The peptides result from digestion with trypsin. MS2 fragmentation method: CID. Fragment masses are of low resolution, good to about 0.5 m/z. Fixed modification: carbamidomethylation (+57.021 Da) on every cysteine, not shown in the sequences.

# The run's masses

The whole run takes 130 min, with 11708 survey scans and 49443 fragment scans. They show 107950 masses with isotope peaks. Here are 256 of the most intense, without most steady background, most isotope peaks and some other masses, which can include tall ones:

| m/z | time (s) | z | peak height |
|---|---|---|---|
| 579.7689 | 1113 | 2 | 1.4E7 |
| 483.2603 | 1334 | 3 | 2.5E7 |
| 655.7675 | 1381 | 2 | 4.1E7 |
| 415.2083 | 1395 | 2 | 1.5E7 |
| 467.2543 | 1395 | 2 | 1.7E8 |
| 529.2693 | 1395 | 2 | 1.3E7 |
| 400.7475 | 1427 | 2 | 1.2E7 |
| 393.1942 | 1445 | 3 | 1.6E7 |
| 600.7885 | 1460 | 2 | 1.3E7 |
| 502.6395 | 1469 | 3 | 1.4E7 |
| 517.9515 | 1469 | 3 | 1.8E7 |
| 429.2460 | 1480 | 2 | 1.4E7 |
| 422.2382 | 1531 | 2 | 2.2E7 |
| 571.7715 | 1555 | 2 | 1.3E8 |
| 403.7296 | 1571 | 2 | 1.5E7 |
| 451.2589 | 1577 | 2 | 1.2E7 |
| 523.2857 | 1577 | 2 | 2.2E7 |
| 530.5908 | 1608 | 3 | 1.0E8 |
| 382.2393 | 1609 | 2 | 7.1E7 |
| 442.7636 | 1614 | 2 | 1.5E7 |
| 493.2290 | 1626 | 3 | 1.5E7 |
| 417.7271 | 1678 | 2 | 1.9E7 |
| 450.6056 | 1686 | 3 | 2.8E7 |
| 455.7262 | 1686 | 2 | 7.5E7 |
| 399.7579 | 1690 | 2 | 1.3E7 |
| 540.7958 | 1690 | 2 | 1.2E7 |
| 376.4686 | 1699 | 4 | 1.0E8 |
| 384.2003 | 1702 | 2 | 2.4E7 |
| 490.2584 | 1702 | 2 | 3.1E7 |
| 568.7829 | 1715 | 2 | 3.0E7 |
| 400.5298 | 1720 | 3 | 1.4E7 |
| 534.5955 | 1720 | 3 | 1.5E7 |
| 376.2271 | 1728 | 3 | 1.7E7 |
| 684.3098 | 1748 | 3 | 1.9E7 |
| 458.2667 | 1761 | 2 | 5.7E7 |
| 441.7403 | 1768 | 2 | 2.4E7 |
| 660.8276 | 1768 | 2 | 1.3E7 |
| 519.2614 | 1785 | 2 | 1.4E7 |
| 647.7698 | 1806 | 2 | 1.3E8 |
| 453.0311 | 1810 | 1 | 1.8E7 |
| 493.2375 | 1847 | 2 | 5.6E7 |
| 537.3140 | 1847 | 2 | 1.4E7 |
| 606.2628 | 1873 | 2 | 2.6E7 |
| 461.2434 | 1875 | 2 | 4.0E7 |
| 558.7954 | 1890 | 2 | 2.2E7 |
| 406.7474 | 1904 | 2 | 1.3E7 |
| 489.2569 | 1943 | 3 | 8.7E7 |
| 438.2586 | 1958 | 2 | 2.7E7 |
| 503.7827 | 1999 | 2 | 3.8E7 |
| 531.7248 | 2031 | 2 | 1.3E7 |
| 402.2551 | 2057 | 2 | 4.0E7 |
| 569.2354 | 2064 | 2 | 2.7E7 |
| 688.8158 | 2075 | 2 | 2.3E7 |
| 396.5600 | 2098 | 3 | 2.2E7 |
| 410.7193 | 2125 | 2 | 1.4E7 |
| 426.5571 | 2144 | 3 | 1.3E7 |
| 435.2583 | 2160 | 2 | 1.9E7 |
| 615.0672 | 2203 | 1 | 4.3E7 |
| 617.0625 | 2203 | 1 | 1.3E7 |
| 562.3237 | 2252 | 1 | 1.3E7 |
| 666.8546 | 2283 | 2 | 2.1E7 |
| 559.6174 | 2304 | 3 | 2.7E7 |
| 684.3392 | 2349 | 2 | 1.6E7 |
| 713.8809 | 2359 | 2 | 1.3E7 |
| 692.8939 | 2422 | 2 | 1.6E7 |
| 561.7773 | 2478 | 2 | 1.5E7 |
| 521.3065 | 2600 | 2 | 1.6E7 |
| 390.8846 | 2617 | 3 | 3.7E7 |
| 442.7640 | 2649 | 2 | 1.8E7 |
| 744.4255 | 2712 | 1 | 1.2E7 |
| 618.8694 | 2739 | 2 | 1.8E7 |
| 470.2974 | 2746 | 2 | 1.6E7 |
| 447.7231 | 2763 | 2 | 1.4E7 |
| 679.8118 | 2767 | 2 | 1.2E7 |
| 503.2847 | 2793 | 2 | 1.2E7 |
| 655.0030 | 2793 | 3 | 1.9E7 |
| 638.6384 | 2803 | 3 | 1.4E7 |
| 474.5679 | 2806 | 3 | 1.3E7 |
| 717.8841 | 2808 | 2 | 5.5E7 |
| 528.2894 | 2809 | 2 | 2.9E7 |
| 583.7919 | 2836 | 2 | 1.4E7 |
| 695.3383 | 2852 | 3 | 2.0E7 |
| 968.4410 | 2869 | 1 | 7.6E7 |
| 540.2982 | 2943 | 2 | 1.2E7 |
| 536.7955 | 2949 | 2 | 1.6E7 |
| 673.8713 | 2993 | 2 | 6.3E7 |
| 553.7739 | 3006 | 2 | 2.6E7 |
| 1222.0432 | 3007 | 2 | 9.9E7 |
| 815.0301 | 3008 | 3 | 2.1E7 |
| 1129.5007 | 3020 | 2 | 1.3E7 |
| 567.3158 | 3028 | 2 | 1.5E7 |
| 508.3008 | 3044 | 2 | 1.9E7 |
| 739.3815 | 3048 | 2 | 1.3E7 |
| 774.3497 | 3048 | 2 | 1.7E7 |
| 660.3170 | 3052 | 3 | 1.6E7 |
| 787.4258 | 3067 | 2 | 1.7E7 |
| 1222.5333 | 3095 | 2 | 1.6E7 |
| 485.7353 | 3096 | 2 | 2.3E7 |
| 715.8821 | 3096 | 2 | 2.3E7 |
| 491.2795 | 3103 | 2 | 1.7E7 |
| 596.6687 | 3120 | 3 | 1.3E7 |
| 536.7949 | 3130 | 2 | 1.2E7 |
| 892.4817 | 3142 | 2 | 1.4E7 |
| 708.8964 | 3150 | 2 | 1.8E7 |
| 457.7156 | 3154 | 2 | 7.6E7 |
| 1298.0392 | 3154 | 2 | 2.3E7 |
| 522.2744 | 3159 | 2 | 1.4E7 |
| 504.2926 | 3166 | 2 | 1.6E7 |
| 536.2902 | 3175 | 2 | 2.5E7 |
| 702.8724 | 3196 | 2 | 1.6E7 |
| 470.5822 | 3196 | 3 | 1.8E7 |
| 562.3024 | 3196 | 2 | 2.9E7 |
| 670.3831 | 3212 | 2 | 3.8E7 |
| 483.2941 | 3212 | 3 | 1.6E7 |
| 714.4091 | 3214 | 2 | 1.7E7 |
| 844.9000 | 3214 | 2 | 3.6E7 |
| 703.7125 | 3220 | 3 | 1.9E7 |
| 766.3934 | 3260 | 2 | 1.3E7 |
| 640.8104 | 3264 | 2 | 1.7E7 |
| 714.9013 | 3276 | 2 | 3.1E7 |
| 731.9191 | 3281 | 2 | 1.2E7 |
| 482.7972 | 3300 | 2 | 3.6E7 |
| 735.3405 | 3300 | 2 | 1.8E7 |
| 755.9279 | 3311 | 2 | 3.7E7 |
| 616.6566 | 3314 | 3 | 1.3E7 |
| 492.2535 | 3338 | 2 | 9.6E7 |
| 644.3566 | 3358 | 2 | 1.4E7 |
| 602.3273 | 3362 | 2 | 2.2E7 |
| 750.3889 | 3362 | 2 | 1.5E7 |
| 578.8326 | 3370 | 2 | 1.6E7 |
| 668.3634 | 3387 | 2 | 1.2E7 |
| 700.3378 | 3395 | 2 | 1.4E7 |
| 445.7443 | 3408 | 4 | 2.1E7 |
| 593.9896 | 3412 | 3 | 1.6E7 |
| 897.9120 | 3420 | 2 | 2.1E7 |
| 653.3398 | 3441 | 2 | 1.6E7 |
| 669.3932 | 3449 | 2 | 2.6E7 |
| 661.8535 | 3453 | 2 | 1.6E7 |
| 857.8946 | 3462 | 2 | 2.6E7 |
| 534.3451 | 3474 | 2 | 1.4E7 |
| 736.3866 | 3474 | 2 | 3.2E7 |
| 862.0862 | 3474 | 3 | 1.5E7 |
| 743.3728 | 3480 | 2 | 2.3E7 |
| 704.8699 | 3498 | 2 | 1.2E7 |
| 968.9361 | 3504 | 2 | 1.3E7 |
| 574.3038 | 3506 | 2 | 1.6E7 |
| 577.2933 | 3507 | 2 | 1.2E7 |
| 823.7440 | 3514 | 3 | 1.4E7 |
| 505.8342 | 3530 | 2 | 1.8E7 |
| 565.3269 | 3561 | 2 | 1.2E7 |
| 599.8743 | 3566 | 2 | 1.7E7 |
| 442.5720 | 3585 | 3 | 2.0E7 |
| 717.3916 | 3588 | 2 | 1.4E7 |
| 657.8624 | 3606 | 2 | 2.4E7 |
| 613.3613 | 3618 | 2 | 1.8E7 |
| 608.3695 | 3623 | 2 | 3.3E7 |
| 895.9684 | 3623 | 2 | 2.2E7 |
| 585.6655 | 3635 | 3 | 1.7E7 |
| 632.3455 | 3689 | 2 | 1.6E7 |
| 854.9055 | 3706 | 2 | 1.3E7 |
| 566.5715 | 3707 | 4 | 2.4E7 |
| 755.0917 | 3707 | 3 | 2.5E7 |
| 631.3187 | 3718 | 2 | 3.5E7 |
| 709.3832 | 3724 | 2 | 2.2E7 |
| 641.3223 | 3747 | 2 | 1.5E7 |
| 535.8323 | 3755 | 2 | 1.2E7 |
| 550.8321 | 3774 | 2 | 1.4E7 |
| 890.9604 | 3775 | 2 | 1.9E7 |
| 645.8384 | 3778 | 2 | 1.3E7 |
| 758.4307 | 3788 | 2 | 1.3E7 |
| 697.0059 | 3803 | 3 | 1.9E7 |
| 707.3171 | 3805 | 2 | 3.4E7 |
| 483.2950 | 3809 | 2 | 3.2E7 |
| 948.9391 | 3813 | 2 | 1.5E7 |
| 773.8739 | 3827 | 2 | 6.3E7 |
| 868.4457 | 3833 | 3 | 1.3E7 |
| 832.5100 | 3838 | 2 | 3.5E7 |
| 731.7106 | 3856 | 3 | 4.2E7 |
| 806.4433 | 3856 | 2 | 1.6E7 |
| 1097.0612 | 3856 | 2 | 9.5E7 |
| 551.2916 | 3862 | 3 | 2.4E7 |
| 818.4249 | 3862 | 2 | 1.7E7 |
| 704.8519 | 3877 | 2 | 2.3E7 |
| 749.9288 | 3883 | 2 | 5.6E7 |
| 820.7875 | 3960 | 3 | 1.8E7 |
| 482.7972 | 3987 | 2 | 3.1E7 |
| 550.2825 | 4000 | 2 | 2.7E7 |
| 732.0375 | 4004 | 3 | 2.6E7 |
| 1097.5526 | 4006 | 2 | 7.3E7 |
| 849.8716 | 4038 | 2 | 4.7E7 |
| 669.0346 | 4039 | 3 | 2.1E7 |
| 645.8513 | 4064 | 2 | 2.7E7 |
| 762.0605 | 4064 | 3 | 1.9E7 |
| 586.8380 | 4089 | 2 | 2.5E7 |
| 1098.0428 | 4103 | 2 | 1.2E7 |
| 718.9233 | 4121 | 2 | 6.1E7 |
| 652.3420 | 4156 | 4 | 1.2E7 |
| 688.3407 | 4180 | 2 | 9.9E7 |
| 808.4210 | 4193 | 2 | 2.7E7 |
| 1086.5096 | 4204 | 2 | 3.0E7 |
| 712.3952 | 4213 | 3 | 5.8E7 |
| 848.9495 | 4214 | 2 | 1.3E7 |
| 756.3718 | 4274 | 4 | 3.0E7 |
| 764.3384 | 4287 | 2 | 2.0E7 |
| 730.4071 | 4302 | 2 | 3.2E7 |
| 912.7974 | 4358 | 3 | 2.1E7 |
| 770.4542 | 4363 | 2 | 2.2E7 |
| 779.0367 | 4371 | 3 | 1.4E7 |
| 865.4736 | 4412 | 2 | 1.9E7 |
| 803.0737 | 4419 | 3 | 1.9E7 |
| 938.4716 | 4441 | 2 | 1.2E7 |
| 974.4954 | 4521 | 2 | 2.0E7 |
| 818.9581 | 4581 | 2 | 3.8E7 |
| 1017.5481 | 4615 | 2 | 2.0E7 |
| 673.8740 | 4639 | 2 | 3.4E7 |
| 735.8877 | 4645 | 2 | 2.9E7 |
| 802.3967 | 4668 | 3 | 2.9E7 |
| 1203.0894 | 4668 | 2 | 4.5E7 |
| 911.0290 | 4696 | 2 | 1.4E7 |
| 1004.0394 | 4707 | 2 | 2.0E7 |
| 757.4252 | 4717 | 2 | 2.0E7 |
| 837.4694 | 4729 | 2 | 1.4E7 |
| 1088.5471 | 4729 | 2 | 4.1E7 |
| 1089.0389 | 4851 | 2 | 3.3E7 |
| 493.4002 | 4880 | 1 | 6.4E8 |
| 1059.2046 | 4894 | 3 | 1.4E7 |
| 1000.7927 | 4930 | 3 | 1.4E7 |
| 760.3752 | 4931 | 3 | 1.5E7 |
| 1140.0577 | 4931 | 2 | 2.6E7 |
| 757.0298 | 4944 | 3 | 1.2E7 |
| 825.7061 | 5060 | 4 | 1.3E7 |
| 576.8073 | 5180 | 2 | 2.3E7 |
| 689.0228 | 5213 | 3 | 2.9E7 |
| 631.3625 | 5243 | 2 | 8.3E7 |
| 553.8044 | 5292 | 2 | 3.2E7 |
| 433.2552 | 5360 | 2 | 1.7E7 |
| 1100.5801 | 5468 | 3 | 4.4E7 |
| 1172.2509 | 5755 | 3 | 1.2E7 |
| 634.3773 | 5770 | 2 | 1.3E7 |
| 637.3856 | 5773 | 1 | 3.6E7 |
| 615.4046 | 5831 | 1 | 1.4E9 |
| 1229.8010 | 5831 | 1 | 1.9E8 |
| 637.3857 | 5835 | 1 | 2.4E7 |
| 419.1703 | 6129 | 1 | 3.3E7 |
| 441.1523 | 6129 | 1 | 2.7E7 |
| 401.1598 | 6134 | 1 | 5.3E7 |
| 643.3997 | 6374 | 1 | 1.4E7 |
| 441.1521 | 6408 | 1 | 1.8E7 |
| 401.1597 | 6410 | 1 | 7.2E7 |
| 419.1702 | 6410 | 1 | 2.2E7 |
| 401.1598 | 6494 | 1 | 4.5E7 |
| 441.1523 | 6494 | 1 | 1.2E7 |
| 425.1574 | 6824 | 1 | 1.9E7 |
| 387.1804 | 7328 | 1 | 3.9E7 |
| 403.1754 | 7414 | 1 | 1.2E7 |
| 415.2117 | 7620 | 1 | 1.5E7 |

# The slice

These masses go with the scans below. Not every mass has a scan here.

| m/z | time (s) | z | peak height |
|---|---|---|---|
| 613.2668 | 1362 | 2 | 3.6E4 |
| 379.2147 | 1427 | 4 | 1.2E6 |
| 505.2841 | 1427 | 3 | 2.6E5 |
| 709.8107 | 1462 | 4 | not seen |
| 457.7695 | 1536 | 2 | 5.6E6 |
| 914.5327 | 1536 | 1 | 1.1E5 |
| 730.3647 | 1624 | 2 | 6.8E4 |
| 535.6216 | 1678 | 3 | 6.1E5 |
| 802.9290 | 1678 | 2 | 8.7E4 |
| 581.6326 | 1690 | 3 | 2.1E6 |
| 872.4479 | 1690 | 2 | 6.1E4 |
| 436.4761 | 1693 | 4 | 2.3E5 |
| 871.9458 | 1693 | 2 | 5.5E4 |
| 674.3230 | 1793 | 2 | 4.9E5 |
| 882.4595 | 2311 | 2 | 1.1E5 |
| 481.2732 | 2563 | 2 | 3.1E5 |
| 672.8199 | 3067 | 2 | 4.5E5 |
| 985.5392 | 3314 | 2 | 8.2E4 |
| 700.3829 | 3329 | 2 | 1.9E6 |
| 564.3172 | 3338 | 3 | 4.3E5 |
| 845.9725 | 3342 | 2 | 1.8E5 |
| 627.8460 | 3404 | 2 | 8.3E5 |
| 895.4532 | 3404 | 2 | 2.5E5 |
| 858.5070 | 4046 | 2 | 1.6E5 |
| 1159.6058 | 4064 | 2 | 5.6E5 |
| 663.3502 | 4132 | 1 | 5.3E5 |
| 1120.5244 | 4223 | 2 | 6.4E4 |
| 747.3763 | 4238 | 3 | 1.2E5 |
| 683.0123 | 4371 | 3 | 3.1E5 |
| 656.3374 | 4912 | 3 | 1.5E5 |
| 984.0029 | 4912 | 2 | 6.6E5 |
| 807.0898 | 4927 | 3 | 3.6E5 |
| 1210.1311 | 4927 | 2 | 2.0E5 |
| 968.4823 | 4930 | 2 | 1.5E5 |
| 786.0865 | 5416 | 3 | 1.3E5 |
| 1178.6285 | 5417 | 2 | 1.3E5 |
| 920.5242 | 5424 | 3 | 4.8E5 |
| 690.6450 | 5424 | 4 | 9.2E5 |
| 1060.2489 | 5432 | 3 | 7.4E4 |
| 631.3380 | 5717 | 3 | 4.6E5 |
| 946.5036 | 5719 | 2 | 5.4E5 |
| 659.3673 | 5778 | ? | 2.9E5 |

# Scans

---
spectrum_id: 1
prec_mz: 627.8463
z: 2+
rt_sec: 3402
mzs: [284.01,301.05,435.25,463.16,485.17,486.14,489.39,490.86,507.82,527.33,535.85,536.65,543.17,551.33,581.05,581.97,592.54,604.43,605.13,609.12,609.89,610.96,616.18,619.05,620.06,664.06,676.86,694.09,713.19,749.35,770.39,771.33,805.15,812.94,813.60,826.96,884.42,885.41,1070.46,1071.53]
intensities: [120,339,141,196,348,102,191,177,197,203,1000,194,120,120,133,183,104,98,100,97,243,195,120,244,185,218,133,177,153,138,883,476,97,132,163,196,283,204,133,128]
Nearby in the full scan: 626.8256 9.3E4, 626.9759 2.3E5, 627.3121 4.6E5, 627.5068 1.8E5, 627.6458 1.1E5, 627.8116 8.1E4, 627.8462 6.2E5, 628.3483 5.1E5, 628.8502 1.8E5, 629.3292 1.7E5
Leading candidate: ALWNPAINDLK
Chance of being right: 0.95
Fragment ions:
770.39 y7
884.42 y8
1070.46 y9
535.85 y9++
592.54 y10++
485.17 b4
749.35 b7-NH3
619.05 p-H2O++
486.14 b4 13C
771.33 y7 13C
885.41 y8 13C

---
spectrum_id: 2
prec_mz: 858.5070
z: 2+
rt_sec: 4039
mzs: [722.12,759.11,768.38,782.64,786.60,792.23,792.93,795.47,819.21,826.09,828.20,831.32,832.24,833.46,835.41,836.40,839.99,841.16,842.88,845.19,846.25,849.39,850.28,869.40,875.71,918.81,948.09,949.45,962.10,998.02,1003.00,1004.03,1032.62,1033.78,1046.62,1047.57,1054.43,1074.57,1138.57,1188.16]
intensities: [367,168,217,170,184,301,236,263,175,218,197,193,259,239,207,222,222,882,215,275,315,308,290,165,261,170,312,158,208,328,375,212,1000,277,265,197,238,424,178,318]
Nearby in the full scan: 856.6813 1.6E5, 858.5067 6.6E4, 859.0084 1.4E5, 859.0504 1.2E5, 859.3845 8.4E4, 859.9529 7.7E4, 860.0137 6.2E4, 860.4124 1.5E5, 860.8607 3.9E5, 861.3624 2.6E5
Leading candidate: KLADQLVGNVGLIFTK
Chance of being right: 0.60
Fragment ions:
768.38 b7
849.39 p-H2O++

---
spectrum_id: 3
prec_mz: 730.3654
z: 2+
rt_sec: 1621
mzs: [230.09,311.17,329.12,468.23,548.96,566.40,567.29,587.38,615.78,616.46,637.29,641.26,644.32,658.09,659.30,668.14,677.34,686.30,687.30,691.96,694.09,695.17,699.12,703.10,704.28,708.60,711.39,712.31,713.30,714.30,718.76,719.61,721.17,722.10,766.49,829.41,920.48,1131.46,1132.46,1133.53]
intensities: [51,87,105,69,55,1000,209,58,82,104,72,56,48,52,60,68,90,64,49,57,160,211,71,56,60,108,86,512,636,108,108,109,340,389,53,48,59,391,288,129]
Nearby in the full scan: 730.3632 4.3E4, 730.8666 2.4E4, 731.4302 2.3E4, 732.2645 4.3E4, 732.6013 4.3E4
Leading candidate: QTVPGGPSVACSTAK
Chance of being right: 0.75
Other contenders: AAGEGGGSGLWWRR (0.10)
More than one peptide fits the precursor and some of the fragments.
Fragment ions for the first candidate:
920.48 y9
1131.46 y12
615.78 y13++
230.09 b2
329.12 b3
311.17 b3-H2O
566.40 y12++ or y5
721.17 p-H2O++
1132.46 y12 13C

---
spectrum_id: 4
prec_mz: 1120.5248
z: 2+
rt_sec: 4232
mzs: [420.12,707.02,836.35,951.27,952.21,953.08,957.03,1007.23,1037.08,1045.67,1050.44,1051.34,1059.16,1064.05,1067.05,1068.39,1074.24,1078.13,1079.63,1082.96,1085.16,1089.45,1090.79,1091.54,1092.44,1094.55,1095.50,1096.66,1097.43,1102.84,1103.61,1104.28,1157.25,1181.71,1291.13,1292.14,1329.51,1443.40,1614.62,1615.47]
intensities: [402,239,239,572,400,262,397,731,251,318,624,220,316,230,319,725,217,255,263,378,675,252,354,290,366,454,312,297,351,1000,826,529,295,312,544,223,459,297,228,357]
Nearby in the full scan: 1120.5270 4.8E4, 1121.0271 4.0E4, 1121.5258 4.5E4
Leading candidate: VELGDLGNNFMVDESSLGESK
Chance of being right: 0.90
Fragment ions:
420.12 y4
707.02 y7
836.35 y8
951.27 y9
1050.44 y10
1181.71 y11
952.21 y9 13C
1051.34 y10 13C

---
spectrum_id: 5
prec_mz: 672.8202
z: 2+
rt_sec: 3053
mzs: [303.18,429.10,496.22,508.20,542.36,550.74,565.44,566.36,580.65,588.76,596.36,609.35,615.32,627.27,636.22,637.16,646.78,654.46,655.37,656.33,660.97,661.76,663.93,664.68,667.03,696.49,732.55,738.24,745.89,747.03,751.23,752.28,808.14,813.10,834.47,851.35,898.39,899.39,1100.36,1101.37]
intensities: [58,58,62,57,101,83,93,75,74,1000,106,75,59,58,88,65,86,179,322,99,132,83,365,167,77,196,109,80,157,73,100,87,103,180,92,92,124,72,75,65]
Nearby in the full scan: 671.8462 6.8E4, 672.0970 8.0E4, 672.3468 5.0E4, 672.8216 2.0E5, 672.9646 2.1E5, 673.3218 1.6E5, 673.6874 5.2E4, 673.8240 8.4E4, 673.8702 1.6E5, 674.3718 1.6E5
Leading candidate: DETTFDAYVVGK
Chance of being right: 0.99
Fragment ions:
303.18 y3
565.44 y5
636.22 y6
751.23 y7
898.39 y8
1100.36 y10
550.74 y10++
615.32 y11++
429.10 b4-H2O
663.93 p-H2O++
899.39 y8 13C
1101.37 y10 13C

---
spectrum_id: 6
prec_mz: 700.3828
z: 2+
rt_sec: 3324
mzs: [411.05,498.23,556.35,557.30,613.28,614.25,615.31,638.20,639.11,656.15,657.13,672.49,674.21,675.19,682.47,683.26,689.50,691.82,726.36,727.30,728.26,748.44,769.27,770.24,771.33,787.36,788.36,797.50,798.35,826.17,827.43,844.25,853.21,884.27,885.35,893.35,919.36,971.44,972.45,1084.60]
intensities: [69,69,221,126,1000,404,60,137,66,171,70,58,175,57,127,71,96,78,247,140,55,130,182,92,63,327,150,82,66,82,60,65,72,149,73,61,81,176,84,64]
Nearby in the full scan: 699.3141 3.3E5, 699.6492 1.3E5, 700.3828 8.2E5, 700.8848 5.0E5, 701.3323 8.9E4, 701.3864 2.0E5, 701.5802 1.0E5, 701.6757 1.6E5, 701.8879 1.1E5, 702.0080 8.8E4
Leading candidate: EWISSALGPAAVAK
Chance of being right: 0.99
Fragment ions:
556.35 y6
613.28 y7
726.36 y8
797.50 y9
971.44 y11
1084.60 y12
674.21 b6
787.36 b7
844.25 b8
411.05 b3-H2O
498.23 b4-H2O
656.15 b6-H2O
769.27 b7-H2O
614.25 y7 13C
657.13 b6-H2O 13C
675.19 b6 13C
727.30 y8 13C
770.24 b7-H2O 13C
788.36 b7 13C
972.45 y11 13C

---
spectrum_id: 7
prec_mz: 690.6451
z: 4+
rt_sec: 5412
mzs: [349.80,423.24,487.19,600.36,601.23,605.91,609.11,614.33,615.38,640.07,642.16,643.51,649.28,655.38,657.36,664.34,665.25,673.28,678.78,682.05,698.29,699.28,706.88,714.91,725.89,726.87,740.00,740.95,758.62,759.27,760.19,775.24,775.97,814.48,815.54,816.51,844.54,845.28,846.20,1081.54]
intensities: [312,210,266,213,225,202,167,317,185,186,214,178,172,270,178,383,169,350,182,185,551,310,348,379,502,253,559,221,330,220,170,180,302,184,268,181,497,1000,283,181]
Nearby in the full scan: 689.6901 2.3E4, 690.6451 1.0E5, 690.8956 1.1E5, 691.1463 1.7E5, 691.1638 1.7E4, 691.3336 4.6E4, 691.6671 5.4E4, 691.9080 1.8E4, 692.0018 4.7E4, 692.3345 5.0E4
Leading candidate: DLSNLVKPDDIVASEHLVTLLAVVAK
Chance of being right: 0.90
Fragment ions:
487.19 y5
600.36 y6
814.48 y8
725.89 y14++
775.97 y15++
664.34 y19+++
706.88 y20+++
740.00 y21+++
844.54 y24+++
642.16 b6
605.91 b11++
655.38 b12++
758.62 b21+++

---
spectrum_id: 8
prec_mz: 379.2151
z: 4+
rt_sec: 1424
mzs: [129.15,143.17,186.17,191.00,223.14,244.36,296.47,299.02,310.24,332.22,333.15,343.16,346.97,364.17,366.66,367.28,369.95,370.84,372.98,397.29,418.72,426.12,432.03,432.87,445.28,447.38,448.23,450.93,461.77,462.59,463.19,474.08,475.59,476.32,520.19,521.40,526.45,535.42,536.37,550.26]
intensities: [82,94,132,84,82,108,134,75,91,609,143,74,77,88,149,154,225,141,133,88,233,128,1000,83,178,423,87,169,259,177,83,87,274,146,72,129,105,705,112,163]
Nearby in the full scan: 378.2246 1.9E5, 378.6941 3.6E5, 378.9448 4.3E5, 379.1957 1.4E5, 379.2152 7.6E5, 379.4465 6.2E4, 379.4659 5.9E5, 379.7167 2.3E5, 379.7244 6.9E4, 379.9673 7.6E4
Leading candidate: HIIGEKDEFIGKK
Chance of being right: 0.99
Fragment ions:
332.22 y3
445.28 y4
418.72 y7++
364.17 b3
550.26 b5
397.29 b7++
461.77 b8++
535.42 b9++
223.14 a2 or y4++

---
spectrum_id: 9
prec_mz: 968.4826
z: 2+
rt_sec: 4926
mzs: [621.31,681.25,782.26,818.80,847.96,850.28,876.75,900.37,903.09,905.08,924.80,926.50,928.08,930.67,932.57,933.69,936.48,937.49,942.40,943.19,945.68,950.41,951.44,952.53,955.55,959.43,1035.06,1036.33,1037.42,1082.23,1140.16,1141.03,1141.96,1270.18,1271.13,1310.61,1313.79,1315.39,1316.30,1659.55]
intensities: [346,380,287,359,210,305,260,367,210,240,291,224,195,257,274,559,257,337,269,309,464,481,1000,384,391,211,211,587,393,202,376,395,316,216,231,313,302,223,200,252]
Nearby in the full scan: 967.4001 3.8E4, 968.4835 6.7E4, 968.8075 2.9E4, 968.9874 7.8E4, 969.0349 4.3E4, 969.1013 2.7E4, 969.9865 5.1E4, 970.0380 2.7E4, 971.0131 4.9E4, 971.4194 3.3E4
Leading candidate: GVDEILCISVNDPFVMK
Chance of being right: 0.60
Fragment ions:
621.31 y5
850.28 y7
1036.33 y9
900.37 b8
1315.39 b12
959.43 p-H2O++
1037.42 y9 13C
1316.30 b12 13C

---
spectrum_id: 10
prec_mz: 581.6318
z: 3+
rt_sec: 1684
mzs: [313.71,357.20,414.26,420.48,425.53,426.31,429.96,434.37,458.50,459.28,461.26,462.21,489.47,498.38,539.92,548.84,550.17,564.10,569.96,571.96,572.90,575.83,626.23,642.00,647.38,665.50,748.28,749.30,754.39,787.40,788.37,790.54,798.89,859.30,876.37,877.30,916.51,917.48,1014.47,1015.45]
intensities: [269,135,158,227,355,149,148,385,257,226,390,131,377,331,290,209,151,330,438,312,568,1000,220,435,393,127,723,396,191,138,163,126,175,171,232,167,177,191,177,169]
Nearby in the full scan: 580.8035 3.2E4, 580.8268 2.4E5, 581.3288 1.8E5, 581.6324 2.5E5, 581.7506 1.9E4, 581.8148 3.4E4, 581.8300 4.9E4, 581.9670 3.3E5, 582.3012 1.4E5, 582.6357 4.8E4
Leading candidate: RKEPDQLQTADGWAK
Chance of being right: 0.99
Fragment ions:
461.26 y4
647.38 y6
748.28 y7
876.37 y8
665.50 y12++
414.26 b3
626.23 b5
313.71 b5++
754.39 b6
434.37 b7++
498.38 b8++
548.84 b9++
642.00 b11++
798.89 b14++
859.30 y8-NH3
539.92 b9-H2O++
575.83 p-H2O+++
462.21 y4 13C
749.30 y7 13C
877.30 y8 13C

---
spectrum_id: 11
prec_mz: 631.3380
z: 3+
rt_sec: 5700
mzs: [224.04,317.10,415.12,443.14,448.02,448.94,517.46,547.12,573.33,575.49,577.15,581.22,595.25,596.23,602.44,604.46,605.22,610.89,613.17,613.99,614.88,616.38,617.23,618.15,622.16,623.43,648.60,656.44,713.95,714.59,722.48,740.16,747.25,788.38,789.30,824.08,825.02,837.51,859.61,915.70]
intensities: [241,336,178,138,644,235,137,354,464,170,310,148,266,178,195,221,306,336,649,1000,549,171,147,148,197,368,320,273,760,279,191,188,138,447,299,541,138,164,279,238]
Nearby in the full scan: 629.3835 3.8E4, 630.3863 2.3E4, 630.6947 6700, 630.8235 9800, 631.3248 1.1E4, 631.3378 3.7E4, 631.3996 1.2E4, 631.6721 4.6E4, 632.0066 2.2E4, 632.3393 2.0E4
Leading candidate: AALSAMASVTEILSVMAAR
Chance of being right: 0.90
Fragment ions:
317.10 y3
448.02 y4
547.12 y5
747.25 y7
595.25 y11++
740.16 y14++
573.33 b12++
788.38 b16++
824.08 b17++
859.61 b18++
443.14 b10-H2O++
713.95 b15-H2O++
448.94 y4 13C

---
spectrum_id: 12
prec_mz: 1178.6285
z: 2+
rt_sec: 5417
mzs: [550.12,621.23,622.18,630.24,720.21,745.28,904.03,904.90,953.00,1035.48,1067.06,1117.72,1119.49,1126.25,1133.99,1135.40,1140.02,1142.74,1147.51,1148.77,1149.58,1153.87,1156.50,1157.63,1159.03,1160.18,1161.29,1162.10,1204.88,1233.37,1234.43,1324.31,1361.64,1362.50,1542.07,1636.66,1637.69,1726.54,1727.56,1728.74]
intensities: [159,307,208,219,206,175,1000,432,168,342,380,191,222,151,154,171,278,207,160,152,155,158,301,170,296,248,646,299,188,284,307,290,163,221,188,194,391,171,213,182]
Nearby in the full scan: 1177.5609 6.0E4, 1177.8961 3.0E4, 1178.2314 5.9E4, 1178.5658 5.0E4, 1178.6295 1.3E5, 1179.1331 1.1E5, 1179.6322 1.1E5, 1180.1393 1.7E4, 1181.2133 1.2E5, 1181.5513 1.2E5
Leading candidate: [Gln->pyro-Glu]-QIPIDAVFQKDEMIDIIGVTK
Chance of being right: 0.90
Fragment ions:
630.24 y6
745.28 y7
1233.37 y11
1361.64 y12
1636.66 y14
904.03 y16++
1067.06 y19++
550.12 b5
621.23 b6
720.21 b7
1726.54 b15
1727.56 b15 13C

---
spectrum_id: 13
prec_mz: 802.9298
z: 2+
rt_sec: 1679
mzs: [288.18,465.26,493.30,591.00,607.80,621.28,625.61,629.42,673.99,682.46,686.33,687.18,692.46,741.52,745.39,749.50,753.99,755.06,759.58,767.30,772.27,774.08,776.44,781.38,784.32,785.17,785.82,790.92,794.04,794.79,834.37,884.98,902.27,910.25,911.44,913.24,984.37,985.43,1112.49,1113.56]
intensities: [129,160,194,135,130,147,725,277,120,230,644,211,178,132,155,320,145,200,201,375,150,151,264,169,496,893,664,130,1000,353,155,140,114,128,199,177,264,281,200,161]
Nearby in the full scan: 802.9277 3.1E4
Leading candidate: ELIHQAQVGGPSAAAR
Chance of being right: 0.90
Fragment ions:
629.42 y7
686.33 y8
785.17 y9
913.24 y10
984.37 y11
1112.49 y12
625.61 y13++
493.30 b4
621.28 b5
692.46 b6
465.26 a4
794.04 p-H2O++
794.79 p-NH3++
687.18 y8 13C

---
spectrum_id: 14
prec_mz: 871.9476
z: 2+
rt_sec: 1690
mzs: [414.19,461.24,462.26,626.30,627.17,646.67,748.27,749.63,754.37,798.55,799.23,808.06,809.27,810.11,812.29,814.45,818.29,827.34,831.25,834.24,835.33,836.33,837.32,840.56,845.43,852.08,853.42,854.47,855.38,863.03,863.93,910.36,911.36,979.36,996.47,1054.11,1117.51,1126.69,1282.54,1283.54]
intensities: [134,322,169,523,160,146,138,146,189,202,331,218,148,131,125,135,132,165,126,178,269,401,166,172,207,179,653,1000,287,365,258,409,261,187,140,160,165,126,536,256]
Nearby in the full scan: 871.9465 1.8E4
Same neutral mass as scan 10, at another charge and at about the same time. Recurring here: that scan's b3, b5, b6, b14++, y4 and y7.
Leading candidate: RKEPDQLQTADGWAK
Chance of being right: 0.90
Fragment ions:
461.24 y4
748.27 y7
1117.51 y10
414.19 b3
626.30 b5
754.37 b6
1282.54 b11
799.23 b14++
863.03 p-H2O++
627.17 b5 13C
1283.54 b11 13C

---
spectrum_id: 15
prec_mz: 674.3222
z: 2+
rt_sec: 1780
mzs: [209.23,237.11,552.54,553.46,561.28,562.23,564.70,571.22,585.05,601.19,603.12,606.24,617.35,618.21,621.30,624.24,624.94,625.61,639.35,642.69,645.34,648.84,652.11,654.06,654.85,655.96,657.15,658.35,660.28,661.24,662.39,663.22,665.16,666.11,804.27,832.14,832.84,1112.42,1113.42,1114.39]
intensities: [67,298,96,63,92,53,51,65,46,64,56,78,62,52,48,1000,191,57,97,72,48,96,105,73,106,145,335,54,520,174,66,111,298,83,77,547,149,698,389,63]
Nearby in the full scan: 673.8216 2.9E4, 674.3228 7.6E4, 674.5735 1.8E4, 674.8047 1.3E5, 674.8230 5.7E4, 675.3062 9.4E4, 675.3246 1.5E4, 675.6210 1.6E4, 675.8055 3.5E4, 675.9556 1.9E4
Leading candidate: CWEIVGGSSQPK
Chance of being right: 0.50
Fragment ions:
603.12 y6
660.28 y7
571.22 b4-H2O
561.28 a4
665.16 p-H2O++
661.24 y7 13C

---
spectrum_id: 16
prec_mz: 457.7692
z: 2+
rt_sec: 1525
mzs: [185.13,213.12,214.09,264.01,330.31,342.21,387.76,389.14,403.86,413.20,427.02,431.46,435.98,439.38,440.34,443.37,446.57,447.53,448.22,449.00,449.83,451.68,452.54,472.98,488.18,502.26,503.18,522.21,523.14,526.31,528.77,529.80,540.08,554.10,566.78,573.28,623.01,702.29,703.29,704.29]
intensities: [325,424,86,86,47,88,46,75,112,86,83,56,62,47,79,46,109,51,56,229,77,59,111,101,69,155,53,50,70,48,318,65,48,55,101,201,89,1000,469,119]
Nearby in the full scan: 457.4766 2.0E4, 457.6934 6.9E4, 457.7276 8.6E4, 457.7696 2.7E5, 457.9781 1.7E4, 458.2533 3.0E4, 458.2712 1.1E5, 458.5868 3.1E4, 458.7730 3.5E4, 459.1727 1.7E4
Leading candidate: IVEALNAGK
Chance of being right: 0.98
Fragment ions:
389.14 y4
502.26 y5
573.28 y6
702.29 y7
213.12 b2
342.21 b3
413.20 b4
526.31 b5
185.13 a2
449.00 p-H2O++
503.18 y5 13C
703.29 y7 13C

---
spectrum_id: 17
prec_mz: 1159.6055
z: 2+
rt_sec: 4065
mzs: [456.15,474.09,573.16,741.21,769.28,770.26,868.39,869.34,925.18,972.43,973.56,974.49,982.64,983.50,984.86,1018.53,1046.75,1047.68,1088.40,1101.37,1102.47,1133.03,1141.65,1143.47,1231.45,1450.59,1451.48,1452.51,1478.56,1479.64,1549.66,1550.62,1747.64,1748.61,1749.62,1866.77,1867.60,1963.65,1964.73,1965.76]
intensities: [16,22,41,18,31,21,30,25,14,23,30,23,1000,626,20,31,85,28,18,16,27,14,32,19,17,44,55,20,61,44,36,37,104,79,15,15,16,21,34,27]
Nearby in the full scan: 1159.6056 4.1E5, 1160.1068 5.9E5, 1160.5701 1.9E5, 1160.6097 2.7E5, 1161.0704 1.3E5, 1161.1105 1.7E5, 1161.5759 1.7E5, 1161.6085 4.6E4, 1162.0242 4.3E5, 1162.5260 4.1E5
Leading candidate: LIGAPPGYVGYEEGGQLTEIVR
Chance of being right: 0.90
Fragment ions:
972.43 y9
1450.59 y13
1549.66 y14
982.64 y18++
1046.75 y20++
769.28 b8
868.39 b9
1088.40 b11
973.56 y18-H2O++
1550.62 y14 13C

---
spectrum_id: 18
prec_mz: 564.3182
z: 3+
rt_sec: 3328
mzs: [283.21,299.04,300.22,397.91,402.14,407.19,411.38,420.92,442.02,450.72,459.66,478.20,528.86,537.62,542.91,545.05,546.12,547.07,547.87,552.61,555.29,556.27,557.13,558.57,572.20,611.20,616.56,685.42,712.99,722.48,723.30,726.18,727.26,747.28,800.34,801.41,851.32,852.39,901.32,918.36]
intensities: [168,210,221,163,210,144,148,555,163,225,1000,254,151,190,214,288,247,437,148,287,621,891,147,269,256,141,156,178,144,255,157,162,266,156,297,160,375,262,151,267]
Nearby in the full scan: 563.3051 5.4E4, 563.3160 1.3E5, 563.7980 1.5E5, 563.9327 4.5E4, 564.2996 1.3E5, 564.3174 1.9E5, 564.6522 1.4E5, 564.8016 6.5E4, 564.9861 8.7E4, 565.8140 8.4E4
Leading candidate: KQTLQQLDEFLVTK
Chance of being right: 0.99
Fragment ions:
851.32 y7
547.07 y9++
611.20 y10++
300.22 b5++
727.26 b6
420.92 b7++
478.20 b8++
542.91 b9++
616.56 b10++
722.48 b12++
558.57 p-H2O+++
852.39 y7 13C

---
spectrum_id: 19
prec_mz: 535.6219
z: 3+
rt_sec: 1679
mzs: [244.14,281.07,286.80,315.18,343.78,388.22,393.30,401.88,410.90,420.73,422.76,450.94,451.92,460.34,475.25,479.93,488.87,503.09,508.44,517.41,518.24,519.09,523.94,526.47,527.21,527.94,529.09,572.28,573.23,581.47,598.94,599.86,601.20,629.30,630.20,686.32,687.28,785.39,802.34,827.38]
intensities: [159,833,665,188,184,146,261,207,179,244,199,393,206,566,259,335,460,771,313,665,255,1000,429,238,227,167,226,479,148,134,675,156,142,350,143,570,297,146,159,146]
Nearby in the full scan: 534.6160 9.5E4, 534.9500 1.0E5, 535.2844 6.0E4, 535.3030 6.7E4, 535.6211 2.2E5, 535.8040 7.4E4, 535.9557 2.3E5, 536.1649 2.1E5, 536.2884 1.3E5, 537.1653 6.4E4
Same neutral mass as scan 13, in a different charge state and at about the same time. Recurring here: that scan's y7, y8 and y9.
Leading candidate: ELIHQAQVGGPSAAAR
Chance of being right: 0.90
Fragment ions:
388.22 y4
475.25 y5
572.28 y6
286.80 y6++
629.30 y7
315.18 y7++
686.32 y8
343.78 y8++
785.39 y9
393.30 y9++
410.90 b7++
460.34 b8++
488.87 b9++
517.41 b10++
802.34 b7-H2O
479.93 b9-H2O++
573.23 y6 13C
630.20 y7 13C
687.28 y8 13C

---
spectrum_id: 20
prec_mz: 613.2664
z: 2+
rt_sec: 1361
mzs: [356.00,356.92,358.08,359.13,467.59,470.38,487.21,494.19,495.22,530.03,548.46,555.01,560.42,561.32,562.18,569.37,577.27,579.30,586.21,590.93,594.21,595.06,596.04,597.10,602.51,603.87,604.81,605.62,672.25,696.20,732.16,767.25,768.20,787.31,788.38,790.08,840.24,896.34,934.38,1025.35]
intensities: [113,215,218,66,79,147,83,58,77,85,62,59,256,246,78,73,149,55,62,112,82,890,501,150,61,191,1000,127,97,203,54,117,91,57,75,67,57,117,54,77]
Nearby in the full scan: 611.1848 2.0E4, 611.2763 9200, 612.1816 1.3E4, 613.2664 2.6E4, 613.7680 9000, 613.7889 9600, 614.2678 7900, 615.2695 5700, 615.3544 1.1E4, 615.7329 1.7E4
Leading candidate: LSEEASDMESK
Chance of being right: 0.99
Fragment ions:
494.19 y4
696.20 y6
767.25 y7
896.34 y8
1025.35 y9
732.16 b7

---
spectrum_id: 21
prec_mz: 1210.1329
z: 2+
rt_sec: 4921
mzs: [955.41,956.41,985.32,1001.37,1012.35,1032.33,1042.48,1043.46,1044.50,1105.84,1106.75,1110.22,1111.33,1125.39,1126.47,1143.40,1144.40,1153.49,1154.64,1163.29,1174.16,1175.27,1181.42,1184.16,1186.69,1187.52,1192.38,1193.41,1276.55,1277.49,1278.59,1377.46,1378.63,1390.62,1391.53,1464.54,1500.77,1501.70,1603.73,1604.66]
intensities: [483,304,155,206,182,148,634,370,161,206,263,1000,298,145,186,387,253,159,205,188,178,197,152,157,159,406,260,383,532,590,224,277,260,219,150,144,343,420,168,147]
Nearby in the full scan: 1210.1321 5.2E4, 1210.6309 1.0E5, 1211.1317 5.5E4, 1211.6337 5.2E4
Leading candidate: AACDELGVTLIAYSPIAQGALTGK
Chance of being right: 0.90
Fragment ions:
955.41 y10
1042.48 y11
1276.55 y13
1603.73 y16
1143.40 b11
1377.46 b13
1464.54 b14
1012.35 b10-H2O
1125.39 b11-H2O
956.41 y10 13C
1043.46 y11 13C
1144.40 b11 13C
1378.63 b13 13C
1604.66 y16 13C

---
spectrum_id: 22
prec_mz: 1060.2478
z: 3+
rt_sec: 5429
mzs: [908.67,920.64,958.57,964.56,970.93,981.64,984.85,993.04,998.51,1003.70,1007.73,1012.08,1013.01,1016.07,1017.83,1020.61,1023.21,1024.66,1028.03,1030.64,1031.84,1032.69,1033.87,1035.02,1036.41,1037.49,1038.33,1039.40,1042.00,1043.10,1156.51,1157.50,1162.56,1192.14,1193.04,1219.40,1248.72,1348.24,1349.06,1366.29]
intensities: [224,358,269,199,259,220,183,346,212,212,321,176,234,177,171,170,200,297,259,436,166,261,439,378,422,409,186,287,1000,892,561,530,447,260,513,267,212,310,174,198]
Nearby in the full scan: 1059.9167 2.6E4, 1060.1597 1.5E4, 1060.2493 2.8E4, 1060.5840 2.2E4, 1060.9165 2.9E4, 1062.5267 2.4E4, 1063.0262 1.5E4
Leading candidate: ALINAAQLAGINVLSLINEHSGAALQYGIDK isolated at M+1
Chance of being right: 0.55
Fragment ions:
908.67 y17++
1156.51 y22++
1192.14 y23++
1248.72 y24++
1348.24 y26++
1219.40 b25-H2O++
1036.41 y30+++ or b11

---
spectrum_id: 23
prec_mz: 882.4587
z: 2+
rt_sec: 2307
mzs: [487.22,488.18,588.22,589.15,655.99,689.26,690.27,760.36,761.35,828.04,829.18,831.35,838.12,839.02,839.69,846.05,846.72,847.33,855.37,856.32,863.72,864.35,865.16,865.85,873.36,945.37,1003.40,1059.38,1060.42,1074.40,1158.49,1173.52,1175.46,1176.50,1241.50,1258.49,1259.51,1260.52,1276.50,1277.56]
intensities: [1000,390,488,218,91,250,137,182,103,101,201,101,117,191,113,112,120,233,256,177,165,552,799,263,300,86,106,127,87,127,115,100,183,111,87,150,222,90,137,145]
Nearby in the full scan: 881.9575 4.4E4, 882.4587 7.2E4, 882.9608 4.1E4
Leading candidate: AATTAATTAATATAPDTKK isolated at M+1
Chance of being right: 0.45
Other contenders: GKGIMETSAKATTAGPSR isolated at M+1 (0.10); SSVNTTNSGKVTTPSKR (0.10)
More than one peptide fits the precursor and some of the fragments.
Fragment ions for the first candidate:
760.36 y7
1074.40 y11
1276.50 y13
487.22 b6
689.26 b8
1259.51 y13-NH3
588.22 y5 or b7
831.35 y8 or b10
1003.40 b12 or y10
1175.46 b14 or y12
488.18 b6 13C
690.27 b8 13C
761.35 y7 13C
1260.52 y13-NH3 13C

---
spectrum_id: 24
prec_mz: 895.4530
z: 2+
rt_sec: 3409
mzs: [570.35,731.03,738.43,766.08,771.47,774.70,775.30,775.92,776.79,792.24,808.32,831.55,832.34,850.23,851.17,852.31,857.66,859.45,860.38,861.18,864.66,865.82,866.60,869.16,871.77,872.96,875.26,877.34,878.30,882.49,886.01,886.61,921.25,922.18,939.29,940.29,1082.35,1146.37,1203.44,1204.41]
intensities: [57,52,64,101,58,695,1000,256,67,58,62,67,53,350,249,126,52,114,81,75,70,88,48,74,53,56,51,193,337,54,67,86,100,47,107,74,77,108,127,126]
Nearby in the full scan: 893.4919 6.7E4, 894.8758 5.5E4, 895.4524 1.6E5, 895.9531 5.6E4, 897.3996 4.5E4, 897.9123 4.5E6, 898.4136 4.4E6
Leading candidate: AGIPTFGPSSEAAALEGSK
Chance of being right: 0.90
Fragment ions:
1146.37 y12
1203.44 y13
775.30 y16++
831.55 y17++
766.08 y16-H2O++
886.61 p-H2O++

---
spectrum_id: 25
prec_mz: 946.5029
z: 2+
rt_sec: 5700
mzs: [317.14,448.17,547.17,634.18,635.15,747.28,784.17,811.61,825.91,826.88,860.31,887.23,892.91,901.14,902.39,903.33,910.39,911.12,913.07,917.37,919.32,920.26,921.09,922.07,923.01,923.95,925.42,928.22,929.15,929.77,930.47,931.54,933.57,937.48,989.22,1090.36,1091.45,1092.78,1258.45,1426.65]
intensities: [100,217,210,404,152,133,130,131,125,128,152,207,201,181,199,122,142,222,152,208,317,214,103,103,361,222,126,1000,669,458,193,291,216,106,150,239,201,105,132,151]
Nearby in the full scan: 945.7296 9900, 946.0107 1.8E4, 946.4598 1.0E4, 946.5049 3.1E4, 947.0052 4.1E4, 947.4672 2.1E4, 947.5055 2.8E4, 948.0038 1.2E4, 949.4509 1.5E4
Same neutral mass as scan 11, at another charge and at about the same time. The peaks in common include scan 11's y3, y4, y5 and y7.
Leading candidate: AALSAMASVTEILSVMAAR
Chance of being right: 0.99
Fragment ions:
317.14 y3
448.17 y4
547.17 y5
634.18 y6
747.28 y7
860.31 y8
989.22 y9
1090.36 y10
911.12 y18++
1258.45 b13
784.17 b9-H2O
1426.65 b15-H2O
937.48 p-H2O++
635.15 y6 13C
1091.45 y10 13C

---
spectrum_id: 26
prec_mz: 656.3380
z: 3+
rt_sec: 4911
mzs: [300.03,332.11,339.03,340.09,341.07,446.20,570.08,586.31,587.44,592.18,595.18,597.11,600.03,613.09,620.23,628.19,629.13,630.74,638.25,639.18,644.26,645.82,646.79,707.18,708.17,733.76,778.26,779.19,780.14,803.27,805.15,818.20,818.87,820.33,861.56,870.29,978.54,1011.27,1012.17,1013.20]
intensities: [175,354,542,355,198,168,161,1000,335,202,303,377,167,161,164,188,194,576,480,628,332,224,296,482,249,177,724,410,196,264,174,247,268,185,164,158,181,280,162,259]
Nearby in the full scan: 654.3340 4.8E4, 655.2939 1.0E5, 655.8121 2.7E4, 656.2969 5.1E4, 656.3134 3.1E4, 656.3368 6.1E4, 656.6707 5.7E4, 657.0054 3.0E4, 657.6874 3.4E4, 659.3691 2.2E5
Leading candidate: LDVTDSSSIASLADFINAK
Chance of being right: 0.99
Fragment ions:
332.11 y3
592.18 y5
707.18 y6
778.26 y7
446.20 y8++
978.54 y9
820.33 y16++
870.29 y17++
805.15 b8
595.18 b12++
630.74 b13++
818.87 b16++
613.09 b6-H2O
586.31 b12-H2O++
300.03 a3
708.17 y6 13C
779.19 y7 13C

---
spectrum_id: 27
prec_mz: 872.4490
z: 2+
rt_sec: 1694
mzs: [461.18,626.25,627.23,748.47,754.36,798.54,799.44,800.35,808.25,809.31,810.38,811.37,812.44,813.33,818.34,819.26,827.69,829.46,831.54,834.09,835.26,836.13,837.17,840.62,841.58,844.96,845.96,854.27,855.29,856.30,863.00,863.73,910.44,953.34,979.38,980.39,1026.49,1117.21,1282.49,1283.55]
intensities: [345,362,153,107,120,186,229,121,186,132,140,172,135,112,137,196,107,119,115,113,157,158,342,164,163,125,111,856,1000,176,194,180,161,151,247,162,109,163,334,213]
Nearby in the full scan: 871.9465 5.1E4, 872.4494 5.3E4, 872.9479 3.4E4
Leading candidate: RKEPDQLQTADGWAK isolated at M+1
Chance of being right: 0.30
Other contenders: YIGGAEEVLTLHEQGK (0.05)
More than one peptide fits the precursor and some of the fragments.
Fragment ions for the first candidate:
461.18 y4
748.47 y7
626.25 b5
754.36 b6
1282.49 b11
863.00 p-H2O++
627.23 b5 13C
1283.55 b11 13C

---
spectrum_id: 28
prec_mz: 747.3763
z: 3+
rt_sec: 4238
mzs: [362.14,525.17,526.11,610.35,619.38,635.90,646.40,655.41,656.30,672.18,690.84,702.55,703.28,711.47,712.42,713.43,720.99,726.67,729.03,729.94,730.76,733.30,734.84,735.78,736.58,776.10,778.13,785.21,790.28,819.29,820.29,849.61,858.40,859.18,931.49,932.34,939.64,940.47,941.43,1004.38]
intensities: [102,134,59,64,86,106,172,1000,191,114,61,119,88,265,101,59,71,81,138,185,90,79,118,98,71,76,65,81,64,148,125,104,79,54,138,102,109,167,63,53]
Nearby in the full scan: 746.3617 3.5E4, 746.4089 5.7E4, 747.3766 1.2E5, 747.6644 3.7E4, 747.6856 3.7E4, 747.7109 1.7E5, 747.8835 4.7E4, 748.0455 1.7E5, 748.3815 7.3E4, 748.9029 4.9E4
Leading candidate: FAEHNNLGSPVAALFFYSQK
Chance of being right: 0.90
Fragment ions:
362.14 y3
525.17 y4
672.18 y5
819.29 y6
635.90 y11++
619.38 b12++
711.47 b14++
785.21 b15++
858.40 b16++
610.35 b12-H2O++
526.11 y4 13C

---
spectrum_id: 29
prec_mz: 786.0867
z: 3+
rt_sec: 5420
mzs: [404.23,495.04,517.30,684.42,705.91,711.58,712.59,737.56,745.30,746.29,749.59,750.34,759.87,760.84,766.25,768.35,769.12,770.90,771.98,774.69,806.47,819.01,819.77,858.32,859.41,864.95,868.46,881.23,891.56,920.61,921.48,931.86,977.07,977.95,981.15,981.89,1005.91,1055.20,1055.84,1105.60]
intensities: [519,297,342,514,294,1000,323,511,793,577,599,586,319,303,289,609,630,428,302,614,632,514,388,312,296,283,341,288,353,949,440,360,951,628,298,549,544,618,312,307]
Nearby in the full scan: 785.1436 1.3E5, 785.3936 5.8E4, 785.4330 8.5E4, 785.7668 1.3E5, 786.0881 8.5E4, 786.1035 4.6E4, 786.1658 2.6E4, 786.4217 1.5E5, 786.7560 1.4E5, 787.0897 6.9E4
Leading candidate: [Gln->pyro-Glu]-QIPIDAVFQKDEMIDIIGVTK
Chance of being right: 0.99
Fragment ions:
404.23 y4
517.30 y5
858.32 y8
819.01 y14++
868.46 y15++
711.58 y19+++
684.42 b12++
750.34 b13++
806.47 b14++
920.61 b16++
977.07 b17++
1005.91 b18++
1055.20 b19++
1105.60 b20++
745.30 y7 or y13++

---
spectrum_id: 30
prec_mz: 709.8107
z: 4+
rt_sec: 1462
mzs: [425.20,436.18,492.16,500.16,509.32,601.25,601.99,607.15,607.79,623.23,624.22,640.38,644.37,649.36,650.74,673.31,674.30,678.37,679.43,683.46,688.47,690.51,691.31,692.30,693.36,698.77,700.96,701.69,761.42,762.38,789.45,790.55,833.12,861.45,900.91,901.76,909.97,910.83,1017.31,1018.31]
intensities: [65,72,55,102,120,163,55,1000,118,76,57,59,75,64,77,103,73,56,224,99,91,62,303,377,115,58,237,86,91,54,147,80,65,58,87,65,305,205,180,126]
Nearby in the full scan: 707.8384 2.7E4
Leading candidate: NEHEYDTQPGSGYGGRPQEYGSGHGR isolated at M+1
Chance of being right: 0.90
Fragment ions:
679.43 y13++
789.45 y15++
833.12 y16++
909.97 y18++
607.15 y18+++
683.46 y20+++
673.31 b5
1017.31 b8
509.32 b8++
701.69 b19+++
900.91 y18-H2O++
492.16 b4-H2O
1018.31 b8 13C

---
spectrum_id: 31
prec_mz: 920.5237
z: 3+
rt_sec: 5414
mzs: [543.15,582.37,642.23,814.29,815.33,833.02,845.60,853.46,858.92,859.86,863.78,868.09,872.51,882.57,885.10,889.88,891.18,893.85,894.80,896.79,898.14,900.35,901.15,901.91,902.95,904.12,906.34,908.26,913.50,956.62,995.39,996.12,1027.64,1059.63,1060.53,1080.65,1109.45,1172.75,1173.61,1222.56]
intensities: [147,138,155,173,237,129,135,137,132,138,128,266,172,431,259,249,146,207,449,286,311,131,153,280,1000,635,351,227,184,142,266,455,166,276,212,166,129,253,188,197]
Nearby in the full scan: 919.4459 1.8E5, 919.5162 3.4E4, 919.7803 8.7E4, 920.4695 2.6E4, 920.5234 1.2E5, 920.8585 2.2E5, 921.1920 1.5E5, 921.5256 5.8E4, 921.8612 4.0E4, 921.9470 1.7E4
Leading candidate: DLSNLVKPDDIVASEHLVTLLAVVAK
Chance of being right: 0.90
Fragment ions:
913.50 y9
889.88 y17++
1059.63 y20++
1109.45 y21++
882.57 y25+++
543.15 b5
642.23 b6
1172.75 b22++
582.37 y6-H2O or y11++
1080.65 b20++ or b10-NH3
1222.56 b23++ or y23++

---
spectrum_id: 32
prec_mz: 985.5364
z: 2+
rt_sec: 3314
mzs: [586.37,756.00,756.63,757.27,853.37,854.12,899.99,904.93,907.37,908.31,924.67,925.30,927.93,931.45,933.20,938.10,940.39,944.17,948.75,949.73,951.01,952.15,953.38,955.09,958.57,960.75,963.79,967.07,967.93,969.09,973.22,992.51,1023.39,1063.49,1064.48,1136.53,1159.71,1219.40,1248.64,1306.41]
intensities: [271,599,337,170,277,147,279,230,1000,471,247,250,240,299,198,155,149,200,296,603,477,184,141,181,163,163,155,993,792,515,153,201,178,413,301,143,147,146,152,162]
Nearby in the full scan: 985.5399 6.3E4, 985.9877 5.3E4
Leading candidate: KPAVINVIIDPYAGAESGR
Chance of being right: 0.60
Fragment ions:
907.37 y9
1248.64 y12
948.75 b9
1063.49 b10
931.45 b9-NH3
908.31 y9 13C
1064.48 b10 13C

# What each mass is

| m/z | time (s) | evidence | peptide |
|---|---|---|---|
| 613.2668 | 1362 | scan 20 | LSEEASDMESK |
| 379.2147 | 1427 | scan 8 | HIIGEKDEFIGKK |
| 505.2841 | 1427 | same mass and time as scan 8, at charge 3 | HIIGEKDEFIGKK |
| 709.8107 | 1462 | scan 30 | NEHEYDTQPGSGYGGRPQEYGSGHGR isolated at M+1 |
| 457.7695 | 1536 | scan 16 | IVEALNAGK |
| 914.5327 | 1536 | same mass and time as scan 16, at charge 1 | IVEALNAGK |
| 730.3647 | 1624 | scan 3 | QTVPGGPSVACSTAK (uncertain) |
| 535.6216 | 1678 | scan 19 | ELIHQAQVGGPSAAAR |
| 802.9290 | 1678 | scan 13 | ELIHQAQVGGPSAAAR |
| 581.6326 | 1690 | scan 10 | RKEPDQLQTADGWAK |
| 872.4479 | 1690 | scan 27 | RKEPDQLQTADGWAK isolated at M+1 (only a guess) |
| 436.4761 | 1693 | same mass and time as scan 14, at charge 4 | RKEPDQLQTADGWAK |
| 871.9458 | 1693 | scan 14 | RKEPDQLQTADGWAK |
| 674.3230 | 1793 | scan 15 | CWEIVGGSSQPK (only a guess) |
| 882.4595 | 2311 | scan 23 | AATTAATTAATATAPDTKK isolated at M+1 (only a guess) |
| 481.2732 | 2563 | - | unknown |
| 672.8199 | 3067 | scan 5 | DETTFDAYVVGK |
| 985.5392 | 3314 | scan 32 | KPAVINVIIDPYAGAESGR (uncertain) |
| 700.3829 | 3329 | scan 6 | EWISSALGPAAVAK |
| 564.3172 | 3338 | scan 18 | KQTLQQLDEFLVTK |
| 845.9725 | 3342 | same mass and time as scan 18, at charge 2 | KQTLQQLDEFLVTK |
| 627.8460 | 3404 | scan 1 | ALWNPAINDLK |
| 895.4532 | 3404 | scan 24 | AGIPTFGPSSEAAALEGSK |
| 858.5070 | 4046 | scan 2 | KLADQLVGNVGLIFTK (uncertain) |
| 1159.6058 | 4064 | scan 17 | LIGAPPGYVGYEEGGQLTEIVR |
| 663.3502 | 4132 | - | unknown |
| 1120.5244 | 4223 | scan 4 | VELGDLGNNFMVDESSLGESK |
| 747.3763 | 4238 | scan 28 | FAEHNNLGSPVAALFFYSQK |
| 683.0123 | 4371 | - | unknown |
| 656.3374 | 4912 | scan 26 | LDVTDSSSIASLADFINAK |
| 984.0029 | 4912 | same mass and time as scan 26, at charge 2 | LDVTDSSSIASLADFINAK |
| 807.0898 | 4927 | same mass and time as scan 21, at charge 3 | AACDELGVTLIAYSPIAQGALTGK |
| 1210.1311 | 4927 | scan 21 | AACDELGVTLIAYSPIAQGALTGK |
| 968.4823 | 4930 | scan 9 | GVDEILCISVNDPFVMK (uncertain) |
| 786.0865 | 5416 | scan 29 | [Gln->pyro-Glu]-QIPIDAVFQKDEMIDIIGVTK |
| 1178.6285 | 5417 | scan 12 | [Gln->pyro-Glu]-QIPIDAVFQKDEMIDIIGVTK |
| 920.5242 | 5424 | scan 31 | DLSNLVKPDDIVASEHLVTLLAVVAK |
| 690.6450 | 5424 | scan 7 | DLSNLVKPDDIVASEHLVTLLAVVAK |
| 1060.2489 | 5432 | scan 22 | ALINAAQLAGINVLSLINEHSGAALQYGIDK isolated at M+1 (uncertain) |
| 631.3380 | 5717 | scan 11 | AALSAMASVTEILSVMAAR |
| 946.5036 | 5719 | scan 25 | AALSAMASVTEILSVMAAR |
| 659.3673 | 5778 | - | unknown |